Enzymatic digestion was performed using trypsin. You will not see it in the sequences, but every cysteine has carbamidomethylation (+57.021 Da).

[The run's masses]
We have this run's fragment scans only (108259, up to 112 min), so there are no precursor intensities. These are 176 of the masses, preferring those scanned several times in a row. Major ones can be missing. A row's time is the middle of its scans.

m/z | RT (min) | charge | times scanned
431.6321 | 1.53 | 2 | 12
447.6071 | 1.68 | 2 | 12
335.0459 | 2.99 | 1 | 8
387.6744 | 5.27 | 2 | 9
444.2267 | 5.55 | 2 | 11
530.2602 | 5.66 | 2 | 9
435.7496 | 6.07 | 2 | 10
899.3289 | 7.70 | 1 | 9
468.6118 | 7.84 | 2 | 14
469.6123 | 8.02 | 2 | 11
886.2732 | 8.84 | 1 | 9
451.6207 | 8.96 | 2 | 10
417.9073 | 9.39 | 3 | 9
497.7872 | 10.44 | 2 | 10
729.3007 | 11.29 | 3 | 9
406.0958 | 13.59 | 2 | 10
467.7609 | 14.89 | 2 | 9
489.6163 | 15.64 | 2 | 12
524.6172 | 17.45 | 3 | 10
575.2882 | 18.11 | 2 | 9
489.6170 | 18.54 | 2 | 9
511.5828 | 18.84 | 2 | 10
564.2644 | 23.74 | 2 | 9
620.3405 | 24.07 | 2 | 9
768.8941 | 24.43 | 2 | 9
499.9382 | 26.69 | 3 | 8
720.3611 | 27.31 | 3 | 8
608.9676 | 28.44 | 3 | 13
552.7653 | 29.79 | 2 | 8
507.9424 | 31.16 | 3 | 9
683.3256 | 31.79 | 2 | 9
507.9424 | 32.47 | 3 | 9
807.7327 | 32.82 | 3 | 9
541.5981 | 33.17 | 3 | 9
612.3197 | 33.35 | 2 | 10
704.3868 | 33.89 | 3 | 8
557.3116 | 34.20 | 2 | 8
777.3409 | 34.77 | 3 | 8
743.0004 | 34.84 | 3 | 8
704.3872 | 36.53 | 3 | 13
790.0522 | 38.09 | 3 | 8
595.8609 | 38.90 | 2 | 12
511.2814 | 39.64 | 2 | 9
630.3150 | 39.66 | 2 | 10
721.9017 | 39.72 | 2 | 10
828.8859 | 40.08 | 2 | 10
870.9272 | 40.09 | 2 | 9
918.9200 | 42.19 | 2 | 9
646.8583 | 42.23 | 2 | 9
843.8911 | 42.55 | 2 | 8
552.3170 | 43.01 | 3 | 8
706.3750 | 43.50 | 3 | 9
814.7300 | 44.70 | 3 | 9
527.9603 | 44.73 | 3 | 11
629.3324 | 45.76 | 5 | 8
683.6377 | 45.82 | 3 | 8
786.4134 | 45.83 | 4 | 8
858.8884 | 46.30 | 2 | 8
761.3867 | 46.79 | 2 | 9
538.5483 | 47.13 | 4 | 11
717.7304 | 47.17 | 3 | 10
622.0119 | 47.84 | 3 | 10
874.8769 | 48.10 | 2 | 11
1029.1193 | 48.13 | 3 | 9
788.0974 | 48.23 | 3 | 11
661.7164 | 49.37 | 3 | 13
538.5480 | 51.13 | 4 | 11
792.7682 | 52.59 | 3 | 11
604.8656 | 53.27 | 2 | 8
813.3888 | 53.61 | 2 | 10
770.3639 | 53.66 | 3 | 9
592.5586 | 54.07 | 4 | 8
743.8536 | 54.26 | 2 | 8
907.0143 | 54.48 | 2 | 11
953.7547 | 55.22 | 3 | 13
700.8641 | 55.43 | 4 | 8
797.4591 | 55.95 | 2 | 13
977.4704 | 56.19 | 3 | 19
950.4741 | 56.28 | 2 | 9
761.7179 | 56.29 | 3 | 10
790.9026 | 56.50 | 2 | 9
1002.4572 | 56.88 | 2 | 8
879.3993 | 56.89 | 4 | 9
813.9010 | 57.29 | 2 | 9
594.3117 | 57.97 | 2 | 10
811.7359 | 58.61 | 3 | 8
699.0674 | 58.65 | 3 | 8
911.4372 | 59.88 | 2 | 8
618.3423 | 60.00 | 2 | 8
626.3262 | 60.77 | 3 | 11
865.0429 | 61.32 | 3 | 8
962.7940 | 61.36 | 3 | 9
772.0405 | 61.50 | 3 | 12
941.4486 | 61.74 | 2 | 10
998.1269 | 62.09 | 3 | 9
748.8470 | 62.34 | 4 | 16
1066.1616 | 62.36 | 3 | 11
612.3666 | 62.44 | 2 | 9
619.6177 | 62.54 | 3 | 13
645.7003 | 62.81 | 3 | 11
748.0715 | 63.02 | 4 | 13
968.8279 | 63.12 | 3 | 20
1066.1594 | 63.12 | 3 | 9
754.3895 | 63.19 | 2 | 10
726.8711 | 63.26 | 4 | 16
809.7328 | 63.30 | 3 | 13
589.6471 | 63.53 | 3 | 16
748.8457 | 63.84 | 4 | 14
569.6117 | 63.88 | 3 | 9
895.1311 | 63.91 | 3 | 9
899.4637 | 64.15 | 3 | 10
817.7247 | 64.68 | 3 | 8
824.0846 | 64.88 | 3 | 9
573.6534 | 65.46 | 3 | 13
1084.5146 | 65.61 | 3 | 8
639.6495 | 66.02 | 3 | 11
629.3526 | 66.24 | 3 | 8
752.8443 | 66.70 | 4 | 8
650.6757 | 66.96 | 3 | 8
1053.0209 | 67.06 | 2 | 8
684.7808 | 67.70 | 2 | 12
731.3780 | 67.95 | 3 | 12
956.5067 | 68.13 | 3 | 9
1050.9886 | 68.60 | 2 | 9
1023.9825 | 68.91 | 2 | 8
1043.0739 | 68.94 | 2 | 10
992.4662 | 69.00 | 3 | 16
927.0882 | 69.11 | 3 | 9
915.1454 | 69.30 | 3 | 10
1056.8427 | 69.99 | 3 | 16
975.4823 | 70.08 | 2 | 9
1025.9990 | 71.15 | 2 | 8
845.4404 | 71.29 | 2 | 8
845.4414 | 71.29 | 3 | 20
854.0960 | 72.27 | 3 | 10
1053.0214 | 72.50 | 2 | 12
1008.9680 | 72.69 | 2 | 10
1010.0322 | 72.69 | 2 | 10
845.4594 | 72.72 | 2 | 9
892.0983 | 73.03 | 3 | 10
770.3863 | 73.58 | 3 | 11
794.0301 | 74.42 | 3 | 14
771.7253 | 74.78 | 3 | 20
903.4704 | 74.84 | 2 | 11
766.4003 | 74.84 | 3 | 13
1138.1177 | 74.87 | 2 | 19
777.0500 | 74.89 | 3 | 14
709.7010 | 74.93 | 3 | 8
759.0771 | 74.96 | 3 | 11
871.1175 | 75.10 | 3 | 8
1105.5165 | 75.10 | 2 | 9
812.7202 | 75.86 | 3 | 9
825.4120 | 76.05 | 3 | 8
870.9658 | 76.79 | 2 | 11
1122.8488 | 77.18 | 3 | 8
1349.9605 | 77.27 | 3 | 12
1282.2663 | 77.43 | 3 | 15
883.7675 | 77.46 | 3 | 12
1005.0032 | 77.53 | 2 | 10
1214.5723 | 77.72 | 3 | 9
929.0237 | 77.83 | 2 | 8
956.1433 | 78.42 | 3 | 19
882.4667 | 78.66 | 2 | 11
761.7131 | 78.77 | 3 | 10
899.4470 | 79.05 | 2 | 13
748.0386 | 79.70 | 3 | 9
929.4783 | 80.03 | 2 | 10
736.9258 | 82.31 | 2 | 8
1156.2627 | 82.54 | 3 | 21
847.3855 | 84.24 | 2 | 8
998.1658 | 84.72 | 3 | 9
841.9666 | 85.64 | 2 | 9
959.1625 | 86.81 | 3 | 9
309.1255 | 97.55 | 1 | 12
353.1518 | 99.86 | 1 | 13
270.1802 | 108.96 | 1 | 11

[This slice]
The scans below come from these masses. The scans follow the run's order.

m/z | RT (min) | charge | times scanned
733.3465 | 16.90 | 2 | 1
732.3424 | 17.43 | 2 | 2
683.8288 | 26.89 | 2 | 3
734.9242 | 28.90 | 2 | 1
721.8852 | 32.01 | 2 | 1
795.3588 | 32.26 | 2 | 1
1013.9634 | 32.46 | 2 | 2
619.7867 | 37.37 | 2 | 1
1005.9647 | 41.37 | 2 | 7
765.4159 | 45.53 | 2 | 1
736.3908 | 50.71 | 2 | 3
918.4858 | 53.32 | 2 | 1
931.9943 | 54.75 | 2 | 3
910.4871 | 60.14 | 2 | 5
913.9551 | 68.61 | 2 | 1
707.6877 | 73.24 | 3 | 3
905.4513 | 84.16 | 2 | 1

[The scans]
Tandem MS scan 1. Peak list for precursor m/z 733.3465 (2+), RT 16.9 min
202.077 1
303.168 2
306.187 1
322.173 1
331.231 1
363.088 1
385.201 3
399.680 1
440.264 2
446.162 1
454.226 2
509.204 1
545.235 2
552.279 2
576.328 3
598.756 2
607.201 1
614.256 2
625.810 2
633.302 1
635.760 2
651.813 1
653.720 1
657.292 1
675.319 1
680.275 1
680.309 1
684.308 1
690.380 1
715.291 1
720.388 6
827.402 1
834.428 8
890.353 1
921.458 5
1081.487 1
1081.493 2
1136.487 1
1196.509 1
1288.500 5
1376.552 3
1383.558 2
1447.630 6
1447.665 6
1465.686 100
Best match: VGLDCSNGSSSAIAK [0.99]
Annotation: 1465.686: p; 834.428: y9; 720.388: y8; 921.458: y10; 385.201: b4; 576.328: y6; 1081.493: y11; 545.235: b5; 598.756: y12(2+); 614.256: b6-H2O; 890.353: b9; 1196.509: y12; 331.231: y3

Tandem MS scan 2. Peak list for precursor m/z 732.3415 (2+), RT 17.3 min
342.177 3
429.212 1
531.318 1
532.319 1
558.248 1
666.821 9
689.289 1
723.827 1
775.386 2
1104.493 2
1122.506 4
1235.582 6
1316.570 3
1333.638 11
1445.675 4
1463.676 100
Best match: MPLSEMEDANKAK [0.99]
Annotation: 1463.676: p; 666.821: y12(2+); 1235.582: y11; 1122.506: y10; 342.177: b3; 775.386: y7; 1104.493: y10-H2O; 723.827: p-NH3(2+); 429.212: b4; 689.289: b6; 531.318: y5; 558.248: b5

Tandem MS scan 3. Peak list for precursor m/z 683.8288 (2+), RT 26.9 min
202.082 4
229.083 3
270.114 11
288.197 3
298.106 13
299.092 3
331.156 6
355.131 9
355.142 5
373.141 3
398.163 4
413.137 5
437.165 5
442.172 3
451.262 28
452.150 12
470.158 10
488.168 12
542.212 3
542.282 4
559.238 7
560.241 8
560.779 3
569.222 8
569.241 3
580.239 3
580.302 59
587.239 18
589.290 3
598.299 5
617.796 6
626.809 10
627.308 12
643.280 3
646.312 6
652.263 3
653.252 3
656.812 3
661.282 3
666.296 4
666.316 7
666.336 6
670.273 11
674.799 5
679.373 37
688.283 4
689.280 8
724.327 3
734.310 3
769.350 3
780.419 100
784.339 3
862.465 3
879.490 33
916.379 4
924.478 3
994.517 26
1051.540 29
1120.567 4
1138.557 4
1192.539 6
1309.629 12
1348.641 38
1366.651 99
Best match: GGGGSGDVTVEYIR [0.99]
Annotation: 780.419: y6; 1366.651: p; 580.302: y4; 679.373: y5; 879.490: y7; 1051.540: y9; 451.262: y3; 994.517: y8; 587.239: b8; 488.168: b7; 1309.629: y13; 627.308: y12(2+) 13C; 670.273: b9-H2O; 626.809: y12(2+); 470.158: b7-H2O; 355.131: b6-H2O; 569.222: b8-H2O; 646.312: y13-H2O(2+); 1192.539: b13; 617.796: y12-H2O(2+); 598.299: y11(2+); 688.283: b9; 1120.567: y10-H2O; 202.082: int(GGS); 1138.557: y10; 916.379: b11; 589.290: y11-H2O(2+); 769.350: b10-H2O; 288.197: y2; 373.141: b6; 560.779: y10-H2O(2+); 862.465: y7-NH3

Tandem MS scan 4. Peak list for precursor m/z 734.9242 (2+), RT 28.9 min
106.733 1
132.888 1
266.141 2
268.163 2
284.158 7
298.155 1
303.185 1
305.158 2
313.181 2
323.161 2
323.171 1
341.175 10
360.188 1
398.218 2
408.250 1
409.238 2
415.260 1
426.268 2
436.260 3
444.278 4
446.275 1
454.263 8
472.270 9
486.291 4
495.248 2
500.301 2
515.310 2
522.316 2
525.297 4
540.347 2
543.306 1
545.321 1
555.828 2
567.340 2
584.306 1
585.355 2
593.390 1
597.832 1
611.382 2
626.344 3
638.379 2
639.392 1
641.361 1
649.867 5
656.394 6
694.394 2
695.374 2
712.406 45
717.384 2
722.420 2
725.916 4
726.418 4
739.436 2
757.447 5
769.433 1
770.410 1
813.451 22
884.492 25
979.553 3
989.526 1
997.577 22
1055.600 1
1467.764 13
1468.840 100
Best match: GISTILATPSGARPK [0.90]
Annotation: 1468.840: p; 712.406: y7; 884.492: y9; 997.577: y10; 813.451: y8; 341.175: b4-H2O; 472.270: b5; 454.263: b5-H2O; 656.394: b7; 649.867: y13(2+); 757.447: b8; 726.418: p-NH3(2+); 444.278: a5; 725.916: p-H2O(2+); 979.553: y10-H2O; 585.355: b6; 638.379: b7-H2O; 739.436: b8-H2O; 398.218: y8-H2O(2+); 567.340: b6-H2O; 695.374: y7-NH3; 694.394: y7-H2O; 555.828: y11(2+); 597.832: y12-NH3(2+); 641.361: y13-NH3(2+)

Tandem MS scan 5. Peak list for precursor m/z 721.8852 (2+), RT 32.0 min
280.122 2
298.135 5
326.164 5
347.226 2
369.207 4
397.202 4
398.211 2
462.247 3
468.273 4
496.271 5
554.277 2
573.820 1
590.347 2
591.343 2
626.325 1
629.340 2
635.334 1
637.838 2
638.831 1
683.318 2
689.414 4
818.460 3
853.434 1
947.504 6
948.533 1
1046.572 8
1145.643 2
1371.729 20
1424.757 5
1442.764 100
Best match: APEVVEEVKN[Deamidated]TVK [0.98]
Annotation: 1442.764: p; 1371.729: y12; 1046.572: y9; 947.504: y8; 298.135: b3; 496.271: b5; 689.414: y6; 397.202: b4; 462.247: y4; 818.460: y7; 1145.643: y10; 347.226: y3; 683.318: int(PEVVEE); 590.347: y5; 629.340: y11-NH3(2+); 637.838: y11(2+); 280.122: b3-H2O; 554.277: int(PEVVE); 853.434: b8

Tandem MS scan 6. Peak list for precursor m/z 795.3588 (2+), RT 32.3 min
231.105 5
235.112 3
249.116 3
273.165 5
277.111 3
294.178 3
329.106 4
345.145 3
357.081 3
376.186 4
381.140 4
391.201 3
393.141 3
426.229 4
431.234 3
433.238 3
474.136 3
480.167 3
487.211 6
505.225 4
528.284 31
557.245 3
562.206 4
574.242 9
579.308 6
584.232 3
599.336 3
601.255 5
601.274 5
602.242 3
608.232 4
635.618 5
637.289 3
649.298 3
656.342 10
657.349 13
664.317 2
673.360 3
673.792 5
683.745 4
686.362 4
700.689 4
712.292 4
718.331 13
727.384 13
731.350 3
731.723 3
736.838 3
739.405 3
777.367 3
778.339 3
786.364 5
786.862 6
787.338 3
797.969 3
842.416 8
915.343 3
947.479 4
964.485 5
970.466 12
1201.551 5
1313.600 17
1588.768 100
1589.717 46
Best match: EFIDDQDAGAPHFK [0.99]
Annotation: 1589.717: p; 528.284: y4; 1313.600: y12; 727.384: y7; 970.466: y9; 656.342: y6; 842.416: y8; 786.862: p-NH3(2+); 487.211: b4-H2O; 786.364: p-H2O(2+); 505.225: b4; 376.186: int(FID); 602.242: b5-H2O; 599.336: y5; 277.111: b2; 294.178: y2; 431.234: y3

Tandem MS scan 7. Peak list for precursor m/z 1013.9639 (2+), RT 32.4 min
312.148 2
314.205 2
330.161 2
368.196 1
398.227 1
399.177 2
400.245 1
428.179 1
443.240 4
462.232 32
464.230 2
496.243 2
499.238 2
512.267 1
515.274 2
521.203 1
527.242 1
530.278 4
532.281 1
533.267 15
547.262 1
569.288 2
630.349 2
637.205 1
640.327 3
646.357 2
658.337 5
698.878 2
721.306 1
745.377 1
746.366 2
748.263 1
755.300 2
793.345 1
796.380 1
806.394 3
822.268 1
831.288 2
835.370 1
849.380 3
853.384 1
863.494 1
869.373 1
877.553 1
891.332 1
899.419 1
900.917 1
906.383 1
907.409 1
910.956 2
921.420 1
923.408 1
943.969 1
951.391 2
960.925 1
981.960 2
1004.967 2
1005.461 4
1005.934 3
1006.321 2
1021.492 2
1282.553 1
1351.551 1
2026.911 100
Best match: ETVISGASCTTNCLAPM[Oxidation]AK [0.98]
Annotation: 2026.911: p; 462.232: y4; 533.267: y5; 658.337: b7; 1005.461: p-NH3(2+); 443.240: b4; 530.278: b5; 849.380: y16(2+); 640.327: b7-H2O; 806.394: y7; 981.960: p-CH4SO(2+); 330.161: b3; 312.148: b3-H2O; 1021.492: y9; 1004.967: p-H2O(2+); 569.288: b6-H2O; 314.205: int(TVI); 646.357: y6; 512.267: b5-H2O; 745.377: b8; 1282.553: y11; 1351.551: y12-H2O

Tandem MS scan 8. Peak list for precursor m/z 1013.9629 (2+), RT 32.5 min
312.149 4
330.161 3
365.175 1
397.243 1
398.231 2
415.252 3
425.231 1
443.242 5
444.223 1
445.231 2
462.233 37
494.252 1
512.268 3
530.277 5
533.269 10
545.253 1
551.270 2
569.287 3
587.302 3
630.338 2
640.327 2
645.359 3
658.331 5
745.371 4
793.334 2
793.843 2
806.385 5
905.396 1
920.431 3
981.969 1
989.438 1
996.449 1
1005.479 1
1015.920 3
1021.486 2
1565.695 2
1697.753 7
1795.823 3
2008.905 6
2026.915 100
The same precursor as scan 7 and at about the same time. The peaks in common include scan 7's b4, b5, b7, b8, y4, y5, y7 and y9.
Best match: ETVISGASCTTNCLAPM[Oxidation]AK [0.98]
Annotation: 2026.915: p; 462.233: y4; 533.269: y5; 1697.753: y16; 658.331: b7; 806.385: y7; 443.242: b4; 530.277: b5; 745.371: b8; 312.149: b3-H2O; 330.161: b3; 415.252: a4; 512.268: b5-H2O; 587.302: b6; 920.431: y8; 569.287: b6-H2O; 1021.486: y9; 1565.695: b15; 640.327: b7-H2O; 630.338: a7; 444.223: y4-H2O; 905.396: b9; 425.231: b4-H2O; 365.175: y3

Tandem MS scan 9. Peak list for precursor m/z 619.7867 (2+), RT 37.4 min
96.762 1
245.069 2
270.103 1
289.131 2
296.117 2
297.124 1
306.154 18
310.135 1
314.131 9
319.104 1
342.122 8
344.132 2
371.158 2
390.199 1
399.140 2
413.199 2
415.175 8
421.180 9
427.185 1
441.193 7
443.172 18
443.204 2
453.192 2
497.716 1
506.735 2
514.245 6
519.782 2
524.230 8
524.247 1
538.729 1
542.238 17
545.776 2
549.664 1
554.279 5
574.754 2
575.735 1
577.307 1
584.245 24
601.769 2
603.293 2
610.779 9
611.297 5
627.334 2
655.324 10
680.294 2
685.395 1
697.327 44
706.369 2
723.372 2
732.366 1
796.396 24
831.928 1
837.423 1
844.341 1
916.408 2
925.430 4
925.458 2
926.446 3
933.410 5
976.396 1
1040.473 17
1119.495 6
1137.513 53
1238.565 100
Best match: TPDEVIYDMR [0.99]
Annotation: 1238.565: p; 1137.513: y9; 697.327: y5; 796.396: y6; 584.245: y4; 443.172: b4; 306.154: y2; 1040.473: y8; 542.238: b5; 655.324: b6; 421.180: y3; 314.131: b3; 610.779: p-H2O(2+); 415.175: a4; 524.230: b5-H2O; 441.193: int(PDEV); 1119.495: y9-H2O; 514.245: a5; 554.279: int(PDEVI); 933.410: b8; 925.430: y7; 296.117: b3-H2O; 289.131: y2-NH3; 680.294: y5-NH3

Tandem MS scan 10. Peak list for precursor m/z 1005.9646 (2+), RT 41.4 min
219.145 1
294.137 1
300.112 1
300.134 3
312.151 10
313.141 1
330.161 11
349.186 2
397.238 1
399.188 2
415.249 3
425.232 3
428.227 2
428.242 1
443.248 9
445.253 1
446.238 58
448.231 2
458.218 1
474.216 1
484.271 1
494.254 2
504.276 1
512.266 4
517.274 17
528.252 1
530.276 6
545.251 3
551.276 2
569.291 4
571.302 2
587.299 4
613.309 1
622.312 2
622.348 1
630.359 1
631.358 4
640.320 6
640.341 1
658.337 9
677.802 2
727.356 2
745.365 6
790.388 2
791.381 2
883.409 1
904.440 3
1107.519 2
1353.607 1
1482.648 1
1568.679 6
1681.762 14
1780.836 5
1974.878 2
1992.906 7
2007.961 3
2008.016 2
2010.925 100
Relative to scan 8, this peptide measures about 16.00 Da lighter. Recurring here: scan 8's b3, b4, b5, b6, b7 and b8. Moved by the same mass: that scan's y3 to 349.186, y4 to 446.238, y5 to 517.274, y7 to 790.388, y8 to 904.440.
Best match: ETVISGASCTTNCLAPMAK [0.99]
Annotation: 2010.925: p; 446.238: y4; 517.274: y5; 1681.762: y16; 330.161: b3; 312.151: b3-H2O; 443.248: b4; 658.337: b7; 745.365: b8; 530.276: b5; 1568.679: y15; 640.320: b7-H2O; 1780.836: y17; 512.266: b5-H2O; 569.291: b6-H2O; 587.299: b6; 415.249: a4; 904.440: y8; 545.251: y10-NH3(2+); 300.134: int(APM); 425.232: b4-H2O; 790.388: y7; 727.356: b8-H2O; 1107.519: b11; 428.227: y4-H2O; 349.186: y3; 630.359: y6; 1353.607: y12

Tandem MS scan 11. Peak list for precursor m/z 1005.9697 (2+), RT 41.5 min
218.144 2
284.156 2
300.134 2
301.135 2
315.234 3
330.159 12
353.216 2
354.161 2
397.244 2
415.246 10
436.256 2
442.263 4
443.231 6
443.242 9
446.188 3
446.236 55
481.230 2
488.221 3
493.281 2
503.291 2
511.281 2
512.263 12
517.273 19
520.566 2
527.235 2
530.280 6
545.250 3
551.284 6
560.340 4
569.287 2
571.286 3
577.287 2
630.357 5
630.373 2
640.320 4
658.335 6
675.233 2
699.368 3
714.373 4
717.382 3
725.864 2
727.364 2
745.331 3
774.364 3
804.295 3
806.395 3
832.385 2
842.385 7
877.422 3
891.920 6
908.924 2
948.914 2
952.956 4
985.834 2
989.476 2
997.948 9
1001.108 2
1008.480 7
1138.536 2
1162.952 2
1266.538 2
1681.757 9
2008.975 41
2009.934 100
The same precursor as scan 10 and at about the same time. The peaks in common include scan 10's b3, b4, b5, b7, y4, y5, y6 and y16.
Best match: ETVISGASCTTNCLAPMAK [0.90]
Annotation: 446.236: y4; 517.273: y5; 330.159: b3; 512.263: b5-H2O; 1681.757: y16; 443.242: b4; 658.335: b7; 530.280: b5; 630.357: y6; 640.320: b7-H2O; 545.250: y10-NH3(2+); 569.287: b6-H2O; 727.364: b8-H2O; 1266.538: y11; 300.134: int(APM); 832.385: y16-H2O(2+); 218.144: y2

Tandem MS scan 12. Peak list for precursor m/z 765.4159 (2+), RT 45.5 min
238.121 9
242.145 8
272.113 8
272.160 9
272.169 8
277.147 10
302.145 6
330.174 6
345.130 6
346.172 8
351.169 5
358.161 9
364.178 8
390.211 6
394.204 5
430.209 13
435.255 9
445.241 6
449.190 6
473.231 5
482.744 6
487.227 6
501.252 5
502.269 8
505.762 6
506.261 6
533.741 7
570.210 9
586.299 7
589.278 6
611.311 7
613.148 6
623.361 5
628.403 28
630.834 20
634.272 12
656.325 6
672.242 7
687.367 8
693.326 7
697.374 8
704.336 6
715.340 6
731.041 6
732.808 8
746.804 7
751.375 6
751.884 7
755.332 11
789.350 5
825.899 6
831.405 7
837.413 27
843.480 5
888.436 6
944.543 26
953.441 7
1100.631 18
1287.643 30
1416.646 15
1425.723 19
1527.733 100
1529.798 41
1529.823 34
Best match: GVICGVTTNPSLIAK [0.99]
Annotation: 1529.823: p; 628.403: y6; 944.543: y9; 630.834: y12(2+); 1100.631: y11; 430.209: b4; 687.367: y13(2+); 586.299: b6; 487.227: b5; 843.480: y8

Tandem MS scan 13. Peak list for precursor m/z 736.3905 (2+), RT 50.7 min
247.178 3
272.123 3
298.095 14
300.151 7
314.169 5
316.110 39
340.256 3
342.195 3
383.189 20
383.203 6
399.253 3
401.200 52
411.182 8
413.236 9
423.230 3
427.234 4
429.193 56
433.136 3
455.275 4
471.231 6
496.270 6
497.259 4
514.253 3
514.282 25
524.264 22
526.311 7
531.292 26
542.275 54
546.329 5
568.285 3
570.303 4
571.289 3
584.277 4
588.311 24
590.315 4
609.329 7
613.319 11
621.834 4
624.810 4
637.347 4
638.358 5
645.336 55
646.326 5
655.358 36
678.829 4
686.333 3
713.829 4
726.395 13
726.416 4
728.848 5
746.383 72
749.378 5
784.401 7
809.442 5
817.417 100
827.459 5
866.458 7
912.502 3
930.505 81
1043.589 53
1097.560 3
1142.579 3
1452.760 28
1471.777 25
Best match: EADIILATGGPGMVK [0.70]; else EADLILATGGPGMVK [0.25]
Leucine and isoleucine cannot be told apart here.
Annotation (top candidate): 817.417: y9; 930.505: y10; 746.383: y8; 429.193: b4; 645.336: y7; 542.275: b5; 1043.589: y11; 401.200: a4; 316.110: b3; 655.358: b6; 531.292: y5; 514.282: a5; 1471.777: p; 588.311: y6; 524.264: b5-H2O; 298.095: b3-H2O; 726.395: b7; 413.236: int(ADII); 411.182: b4-H2O; 300.151: int(ADI); 866.458: b9-H2O; 809.442: b8-H2O; 827.459: b8; 637.347: b6-H2O; 571.289: y6-NH3; 340.256: int(IIL); 912.502: y10-H2O

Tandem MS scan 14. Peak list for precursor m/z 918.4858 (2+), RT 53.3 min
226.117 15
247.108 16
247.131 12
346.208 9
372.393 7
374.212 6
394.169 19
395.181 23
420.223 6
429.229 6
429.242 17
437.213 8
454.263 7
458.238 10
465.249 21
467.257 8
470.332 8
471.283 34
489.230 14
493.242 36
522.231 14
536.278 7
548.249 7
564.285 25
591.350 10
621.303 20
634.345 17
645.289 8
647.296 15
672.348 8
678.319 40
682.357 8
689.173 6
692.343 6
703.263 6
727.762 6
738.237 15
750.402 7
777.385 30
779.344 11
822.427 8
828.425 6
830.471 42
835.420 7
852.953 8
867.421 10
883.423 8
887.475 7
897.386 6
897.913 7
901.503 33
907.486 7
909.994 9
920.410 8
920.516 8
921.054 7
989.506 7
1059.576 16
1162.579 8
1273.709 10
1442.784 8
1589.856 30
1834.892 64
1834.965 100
Best match: M[Oxidation]VFVAGGVGTAPVYPQVK [0.99]
Annotation: 830.471: y7; 678.319: b7; 493.242: b4; 471.283: y4; 901.503: y8; 777.385: b8; 1589.856: y16; 564.285: b5; 465.249: a4; 621.303: b6; 394.169: b3; 429.242: b4-CH4SO; 634.345: y5; 247.108: b2; 1059.576: y10; 346.208: int(VFV); 672.348: y14(2+); 1442.784: y15; 454.263: y4-NH3

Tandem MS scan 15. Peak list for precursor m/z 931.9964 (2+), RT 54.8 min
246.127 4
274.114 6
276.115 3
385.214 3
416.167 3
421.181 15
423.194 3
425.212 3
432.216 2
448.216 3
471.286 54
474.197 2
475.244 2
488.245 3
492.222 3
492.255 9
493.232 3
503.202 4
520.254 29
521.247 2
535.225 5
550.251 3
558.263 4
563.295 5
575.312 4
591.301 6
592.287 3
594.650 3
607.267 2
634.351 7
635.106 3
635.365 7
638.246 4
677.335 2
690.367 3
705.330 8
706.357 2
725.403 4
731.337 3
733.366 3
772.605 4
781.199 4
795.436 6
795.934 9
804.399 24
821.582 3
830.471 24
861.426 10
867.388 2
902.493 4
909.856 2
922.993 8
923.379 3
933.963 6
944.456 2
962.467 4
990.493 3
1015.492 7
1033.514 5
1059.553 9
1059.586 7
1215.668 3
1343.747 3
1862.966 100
Compared with scan 14, this peptide measures about 27.02 Da heavier. The peaks in common include that scan's y4, y5, y7 and y10. Moved by the same mass: scan 14's b3 to 421.181, b4 to 520.254, b5 to 591.301, b7 to 705.330, b8 to 804.399.
Best match: [Carbamyl]-MVFVAGGVGTAPVYPQVK [0.90]
Annotation: 1862.966: p; 471.286: y4; 520.254: b4; 830.471: y7; 804.399: b8; 421.181: b3; 861.426: b9; 795.934: y16(2+) 13C; 922.993: p-H2O(2+); 705.330: b7; 634.351: y5; 1015.492: b11-H2O; 1059.586: y10; 795.436: y16(2+); 591.301: b5; 563.295: a5; 1033.514: b11; 962.467: b10; 246.127: a2; 1215.668: y12; 488.245: int(VYPQ); 1343.747: y14; 677.335: a7; 944.456: b10-H2O

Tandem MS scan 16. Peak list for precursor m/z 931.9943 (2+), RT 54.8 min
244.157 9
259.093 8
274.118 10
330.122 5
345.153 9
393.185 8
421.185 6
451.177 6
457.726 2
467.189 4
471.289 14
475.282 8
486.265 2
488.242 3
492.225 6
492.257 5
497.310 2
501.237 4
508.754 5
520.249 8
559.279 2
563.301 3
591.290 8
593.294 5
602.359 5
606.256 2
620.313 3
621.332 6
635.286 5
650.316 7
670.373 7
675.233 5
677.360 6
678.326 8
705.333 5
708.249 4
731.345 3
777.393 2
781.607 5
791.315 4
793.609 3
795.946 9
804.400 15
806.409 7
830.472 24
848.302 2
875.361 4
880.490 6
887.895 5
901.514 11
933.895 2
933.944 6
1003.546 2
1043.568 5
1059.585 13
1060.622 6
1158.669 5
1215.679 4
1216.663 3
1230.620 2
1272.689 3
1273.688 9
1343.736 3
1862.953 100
The same precursor as scan 15 and at about the same time. Recurring here: scan 15's b5, b7, b8, y4, y7, y10, y12 and y14.
Best match: [Carbamyl]-MVFVAGGVGTAPVYPQVK [0.90]
Annotation: 830.472: y7; 804.400: b8; 471.289: y4; 1059.585: y10; 901.514: y8; 274.118: b2; 393.185: a3; 520.249: b4; 591.290: b5; 421.185: b3; 1158.669: y11; 492.257: a4; 705.333: b7; 1215.679: y12; 563.301: a5; 1343.736: y14; 1272.689: y13

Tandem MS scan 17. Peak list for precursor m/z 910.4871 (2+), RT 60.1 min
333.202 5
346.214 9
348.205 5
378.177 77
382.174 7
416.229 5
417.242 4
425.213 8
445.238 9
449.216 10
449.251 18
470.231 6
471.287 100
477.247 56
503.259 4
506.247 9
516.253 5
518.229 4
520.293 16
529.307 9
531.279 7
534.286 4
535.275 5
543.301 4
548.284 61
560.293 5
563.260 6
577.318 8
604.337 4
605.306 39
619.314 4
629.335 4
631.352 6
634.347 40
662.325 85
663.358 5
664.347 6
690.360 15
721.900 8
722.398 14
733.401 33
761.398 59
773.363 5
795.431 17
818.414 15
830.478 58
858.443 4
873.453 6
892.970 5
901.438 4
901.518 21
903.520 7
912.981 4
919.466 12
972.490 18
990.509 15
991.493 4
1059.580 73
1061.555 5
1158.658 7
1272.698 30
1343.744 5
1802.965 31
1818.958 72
Against scan 14, this peptide measures about 16.00 Da lighter. The peaks in common include scan 14's y4, y5, y7, y8 and y10. Moved by the same mass: that scan's b3 to 378.177, b4 to 477.247, b5 to 548.284, b6 to 605.306, b7 to 662.325.
Best match: MVFVAGGVGTAPVYPQVK [0.99]
Annotation: 471.287: y4; 662.325: b7; 378.177: b3; 1059.580: y10; 548.284: b5; 761.398: b8; 830.478: y7; 477.247: b4; 634.347: y5; 605.306: b6; 733.401: a8; 1272.698: y13; 901.518: y8; 972.490: b11-H2O; 795.431: y16(2+); 520.293: a5; 818.414: b9; 990.509: b11; 722.398: y15(2+) 13C; 919.466: b10; 577.318: a6; 721.900: y15(2+); 1158.658: y11; 663.358: y14-H2O(2+); 1343.744: y14; 901.438: b10-H2O

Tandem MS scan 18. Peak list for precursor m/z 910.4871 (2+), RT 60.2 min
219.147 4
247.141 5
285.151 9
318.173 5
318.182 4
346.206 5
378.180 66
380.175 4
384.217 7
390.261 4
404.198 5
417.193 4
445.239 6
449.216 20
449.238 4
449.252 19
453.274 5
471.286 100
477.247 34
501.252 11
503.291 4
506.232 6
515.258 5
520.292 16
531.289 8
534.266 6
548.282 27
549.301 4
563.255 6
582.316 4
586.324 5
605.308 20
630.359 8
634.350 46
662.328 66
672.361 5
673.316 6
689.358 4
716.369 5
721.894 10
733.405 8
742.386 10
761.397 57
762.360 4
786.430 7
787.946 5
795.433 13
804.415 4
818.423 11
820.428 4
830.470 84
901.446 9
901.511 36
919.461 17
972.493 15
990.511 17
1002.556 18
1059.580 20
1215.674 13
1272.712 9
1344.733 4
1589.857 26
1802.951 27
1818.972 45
The same precursor as scan 17 and at about the same time. The peaks in common include that scan's y4, y5, y7, y8, y10, y13, y15(2+) and y16(2+).
Best match: MVFVAGGVGTAPVYPQVK [0.99]
Annotation: 471.286: y4; 830.470: y7; 378.180: b3; 662.328: b7; 761.397: b8; 634.350: y5; 901.511: y8; 477.247: b4; 548.282: b5; 1589.857: y16; 605.308: b6; 1059.580: y10; 449.252: a4; 1002.556: y9; 919.461: b10; 990.511: b11; 520.292: a5; 972.493: b11-H2O; 795.433: y16(2+); 1215.674: y12; 818.423: b9; 721.894: y15(2+); 901.446: b10-H2O; 285.151: int(VAGG); 1272.712: y13; 733.405: y6; 786.430: y16-H2O(2+); 247.141: int(VF); 672.361: y14(2+); 219.147: int(VF-CO); 318.182: int(FVA)

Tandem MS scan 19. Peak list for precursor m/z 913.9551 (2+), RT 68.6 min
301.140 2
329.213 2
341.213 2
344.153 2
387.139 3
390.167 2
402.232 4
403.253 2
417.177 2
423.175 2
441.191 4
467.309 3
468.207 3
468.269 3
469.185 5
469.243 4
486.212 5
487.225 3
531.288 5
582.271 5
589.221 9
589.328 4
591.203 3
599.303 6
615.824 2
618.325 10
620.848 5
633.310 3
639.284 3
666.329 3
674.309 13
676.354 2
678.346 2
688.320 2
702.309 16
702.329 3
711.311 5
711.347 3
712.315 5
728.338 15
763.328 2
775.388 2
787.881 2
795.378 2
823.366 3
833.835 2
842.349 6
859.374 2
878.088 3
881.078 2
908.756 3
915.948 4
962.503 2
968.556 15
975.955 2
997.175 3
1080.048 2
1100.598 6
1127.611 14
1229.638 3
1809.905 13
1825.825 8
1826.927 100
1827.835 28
Best match: QEEVLEMPNLIEVQR [0.90]
Annotation: 1826.927: p; 728.338: b6; 968.556: y8; 599.303: b5; 842.349: b7-NH3; 469.185: b4-NH3; 486.212: b4; 531.288: y4; 582.271: b5-NH3; 711.311: b6-NH3; 468.207: b4-H2O; 859.374: b7

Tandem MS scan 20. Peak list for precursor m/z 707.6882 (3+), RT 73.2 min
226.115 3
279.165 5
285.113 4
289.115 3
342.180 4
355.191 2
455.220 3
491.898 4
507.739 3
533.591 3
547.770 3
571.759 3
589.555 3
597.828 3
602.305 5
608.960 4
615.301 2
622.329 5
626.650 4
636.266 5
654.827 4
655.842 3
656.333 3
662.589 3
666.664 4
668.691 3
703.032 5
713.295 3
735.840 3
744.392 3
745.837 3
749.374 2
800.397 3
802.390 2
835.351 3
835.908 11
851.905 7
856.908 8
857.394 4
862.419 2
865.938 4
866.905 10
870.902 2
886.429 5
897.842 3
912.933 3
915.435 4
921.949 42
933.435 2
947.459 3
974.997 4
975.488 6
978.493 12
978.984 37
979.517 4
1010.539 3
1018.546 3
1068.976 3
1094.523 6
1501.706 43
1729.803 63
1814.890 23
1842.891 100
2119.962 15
Best match: ATAQTDNVHRPFYPMLIF [0.55]
Annotation: 1842.891: b16; 1729.803: b15; 1501.706: b13; 921.949: b16(2+); 1814.890: a16; 978.493: b17(2+); 856.908: b15-NH3(2+); 1094.523: b10; 279.165: y2; 626.650: y15(3+); 974.997: y16(2+); 455.220: b5-H2O; 226.115: b3-H2O; 547.770: b10(2+); 912.933: b16-H2O(2+)

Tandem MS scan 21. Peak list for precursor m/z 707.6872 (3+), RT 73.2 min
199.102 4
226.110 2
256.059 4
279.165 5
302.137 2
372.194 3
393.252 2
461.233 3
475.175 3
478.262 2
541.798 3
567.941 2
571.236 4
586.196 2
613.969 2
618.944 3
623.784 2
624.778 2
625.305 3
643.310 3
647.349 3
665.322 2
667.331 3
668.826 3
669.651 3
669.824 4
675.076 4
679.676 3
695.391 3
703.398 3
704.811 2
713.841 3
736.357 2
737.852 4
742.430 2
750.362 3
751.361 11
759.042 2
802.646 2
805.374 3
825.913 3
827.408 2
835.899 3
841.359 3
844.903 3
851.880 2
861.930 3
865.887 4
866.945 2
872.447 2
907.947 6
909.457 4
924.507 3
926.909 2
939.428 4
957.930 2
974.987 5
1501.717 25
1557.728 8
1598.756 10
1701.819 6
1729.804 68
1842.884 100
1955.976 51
Best match: ATAQTDNVHRPFYPMLIF [0.80]
Annotation: 1842.884: b16; 1729.804: b15; 1955.976: b17; 1501.717: b13; 751.361: b13(2+); 1598.756: b14; 1701.819: a15; 974.987: y16(2+); 279.165: y2; 571.236: b6-NH3; 669.824: b12(2+)

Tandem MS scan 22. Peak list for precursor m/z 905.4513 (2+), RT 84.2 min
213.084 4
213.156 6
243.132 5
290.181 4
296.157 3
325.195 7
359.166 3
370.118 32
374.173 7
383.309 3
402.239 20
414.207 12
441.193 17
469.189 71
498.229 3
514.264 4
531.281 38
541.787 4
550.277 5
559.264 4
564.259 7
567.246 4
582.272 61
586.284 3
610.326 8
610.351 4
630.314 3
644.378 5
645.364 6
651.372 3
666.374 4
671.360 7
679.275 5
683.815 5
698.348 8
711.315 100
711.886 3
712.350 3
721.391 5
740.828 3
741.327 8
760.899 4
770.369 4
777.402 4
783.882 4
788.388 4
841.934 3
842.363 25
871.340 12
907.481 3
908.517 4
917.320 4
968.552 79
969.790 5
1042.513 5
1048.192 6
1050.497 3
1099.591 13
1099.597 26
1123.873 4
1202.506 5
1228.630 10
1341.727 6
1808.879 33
Against scan 19, this peptide measures about 17.01 Da lighter. The peaks in common include that scan's y4 and y8. Moved by the same mass: scan 19's b6 to 711.315, b7 to 842.363.
Best match: [Gln->pyro-Glu]-QEEVLEMPNLIEVQR [0.99]
Annotation: 711.315: b6; 968.552: y8; 469.189: b4; 582.272: b5; 531.281: y4; 370.118: b3; 842.363: b7; 402.239: y3; 441.193: a4; 1099.591: y9; 1228.630: y10; 374.173: int(LEM); 564.259: b5-H2O; 671.360: y11(2+); 1341.727: y11; 243.132: int(LE); 644.378: y5; 213.084: a2; 541.787: y9-NH3(2+); 514.264: y4-NH3; 666.374: int(PNLIEV); 711.886: y12-H2O(2+)

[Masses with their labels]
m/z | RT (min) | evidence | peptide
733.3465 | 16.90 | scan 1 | VGLDCSNGSSSAIAK
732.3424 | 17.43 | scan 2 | MPLSEMEDANKAK
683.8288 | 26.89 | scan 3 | GGGGSGDVTVEYIR
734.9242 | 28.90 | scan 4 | GISTILATPSGARPK
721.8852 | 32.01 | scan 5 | APEVVEEVKN[Deamidated]TVK
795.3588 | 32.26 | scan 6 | EFIDDQDAGAPHFK
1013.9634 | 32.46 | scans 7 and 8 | ETVISGASCTTNCLAPM[Oxidation]AK
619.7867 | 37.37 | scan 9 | TPDEVIYDMR
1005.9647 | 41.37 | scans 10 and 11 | ETVISGASCTTNCLAPMAK
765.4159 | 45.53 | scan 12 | GVICGVTTNPSLIAK
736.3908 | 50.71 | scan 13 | EADIILATGGPGMVK (I or L uncertain)
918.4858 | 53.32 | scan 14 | M[Oxidation]VFVAGGVGTAPVYPQVK
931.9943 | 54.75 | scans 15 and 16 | [Carbamyl]-MVFVAGGVGTAPVYPQVK
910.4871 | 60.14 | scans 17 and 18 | MVFVAGGVGTAPVYPQVK
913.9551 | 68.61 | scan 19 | QEEVLEMPNLIEVQR
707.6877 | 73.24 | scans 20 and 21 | ATAQTDNVHRPFYPMLIF (uncertain)
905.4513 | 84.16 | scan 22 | [Gln->pyro-Glu]-QEEVLEMPNLIEVQR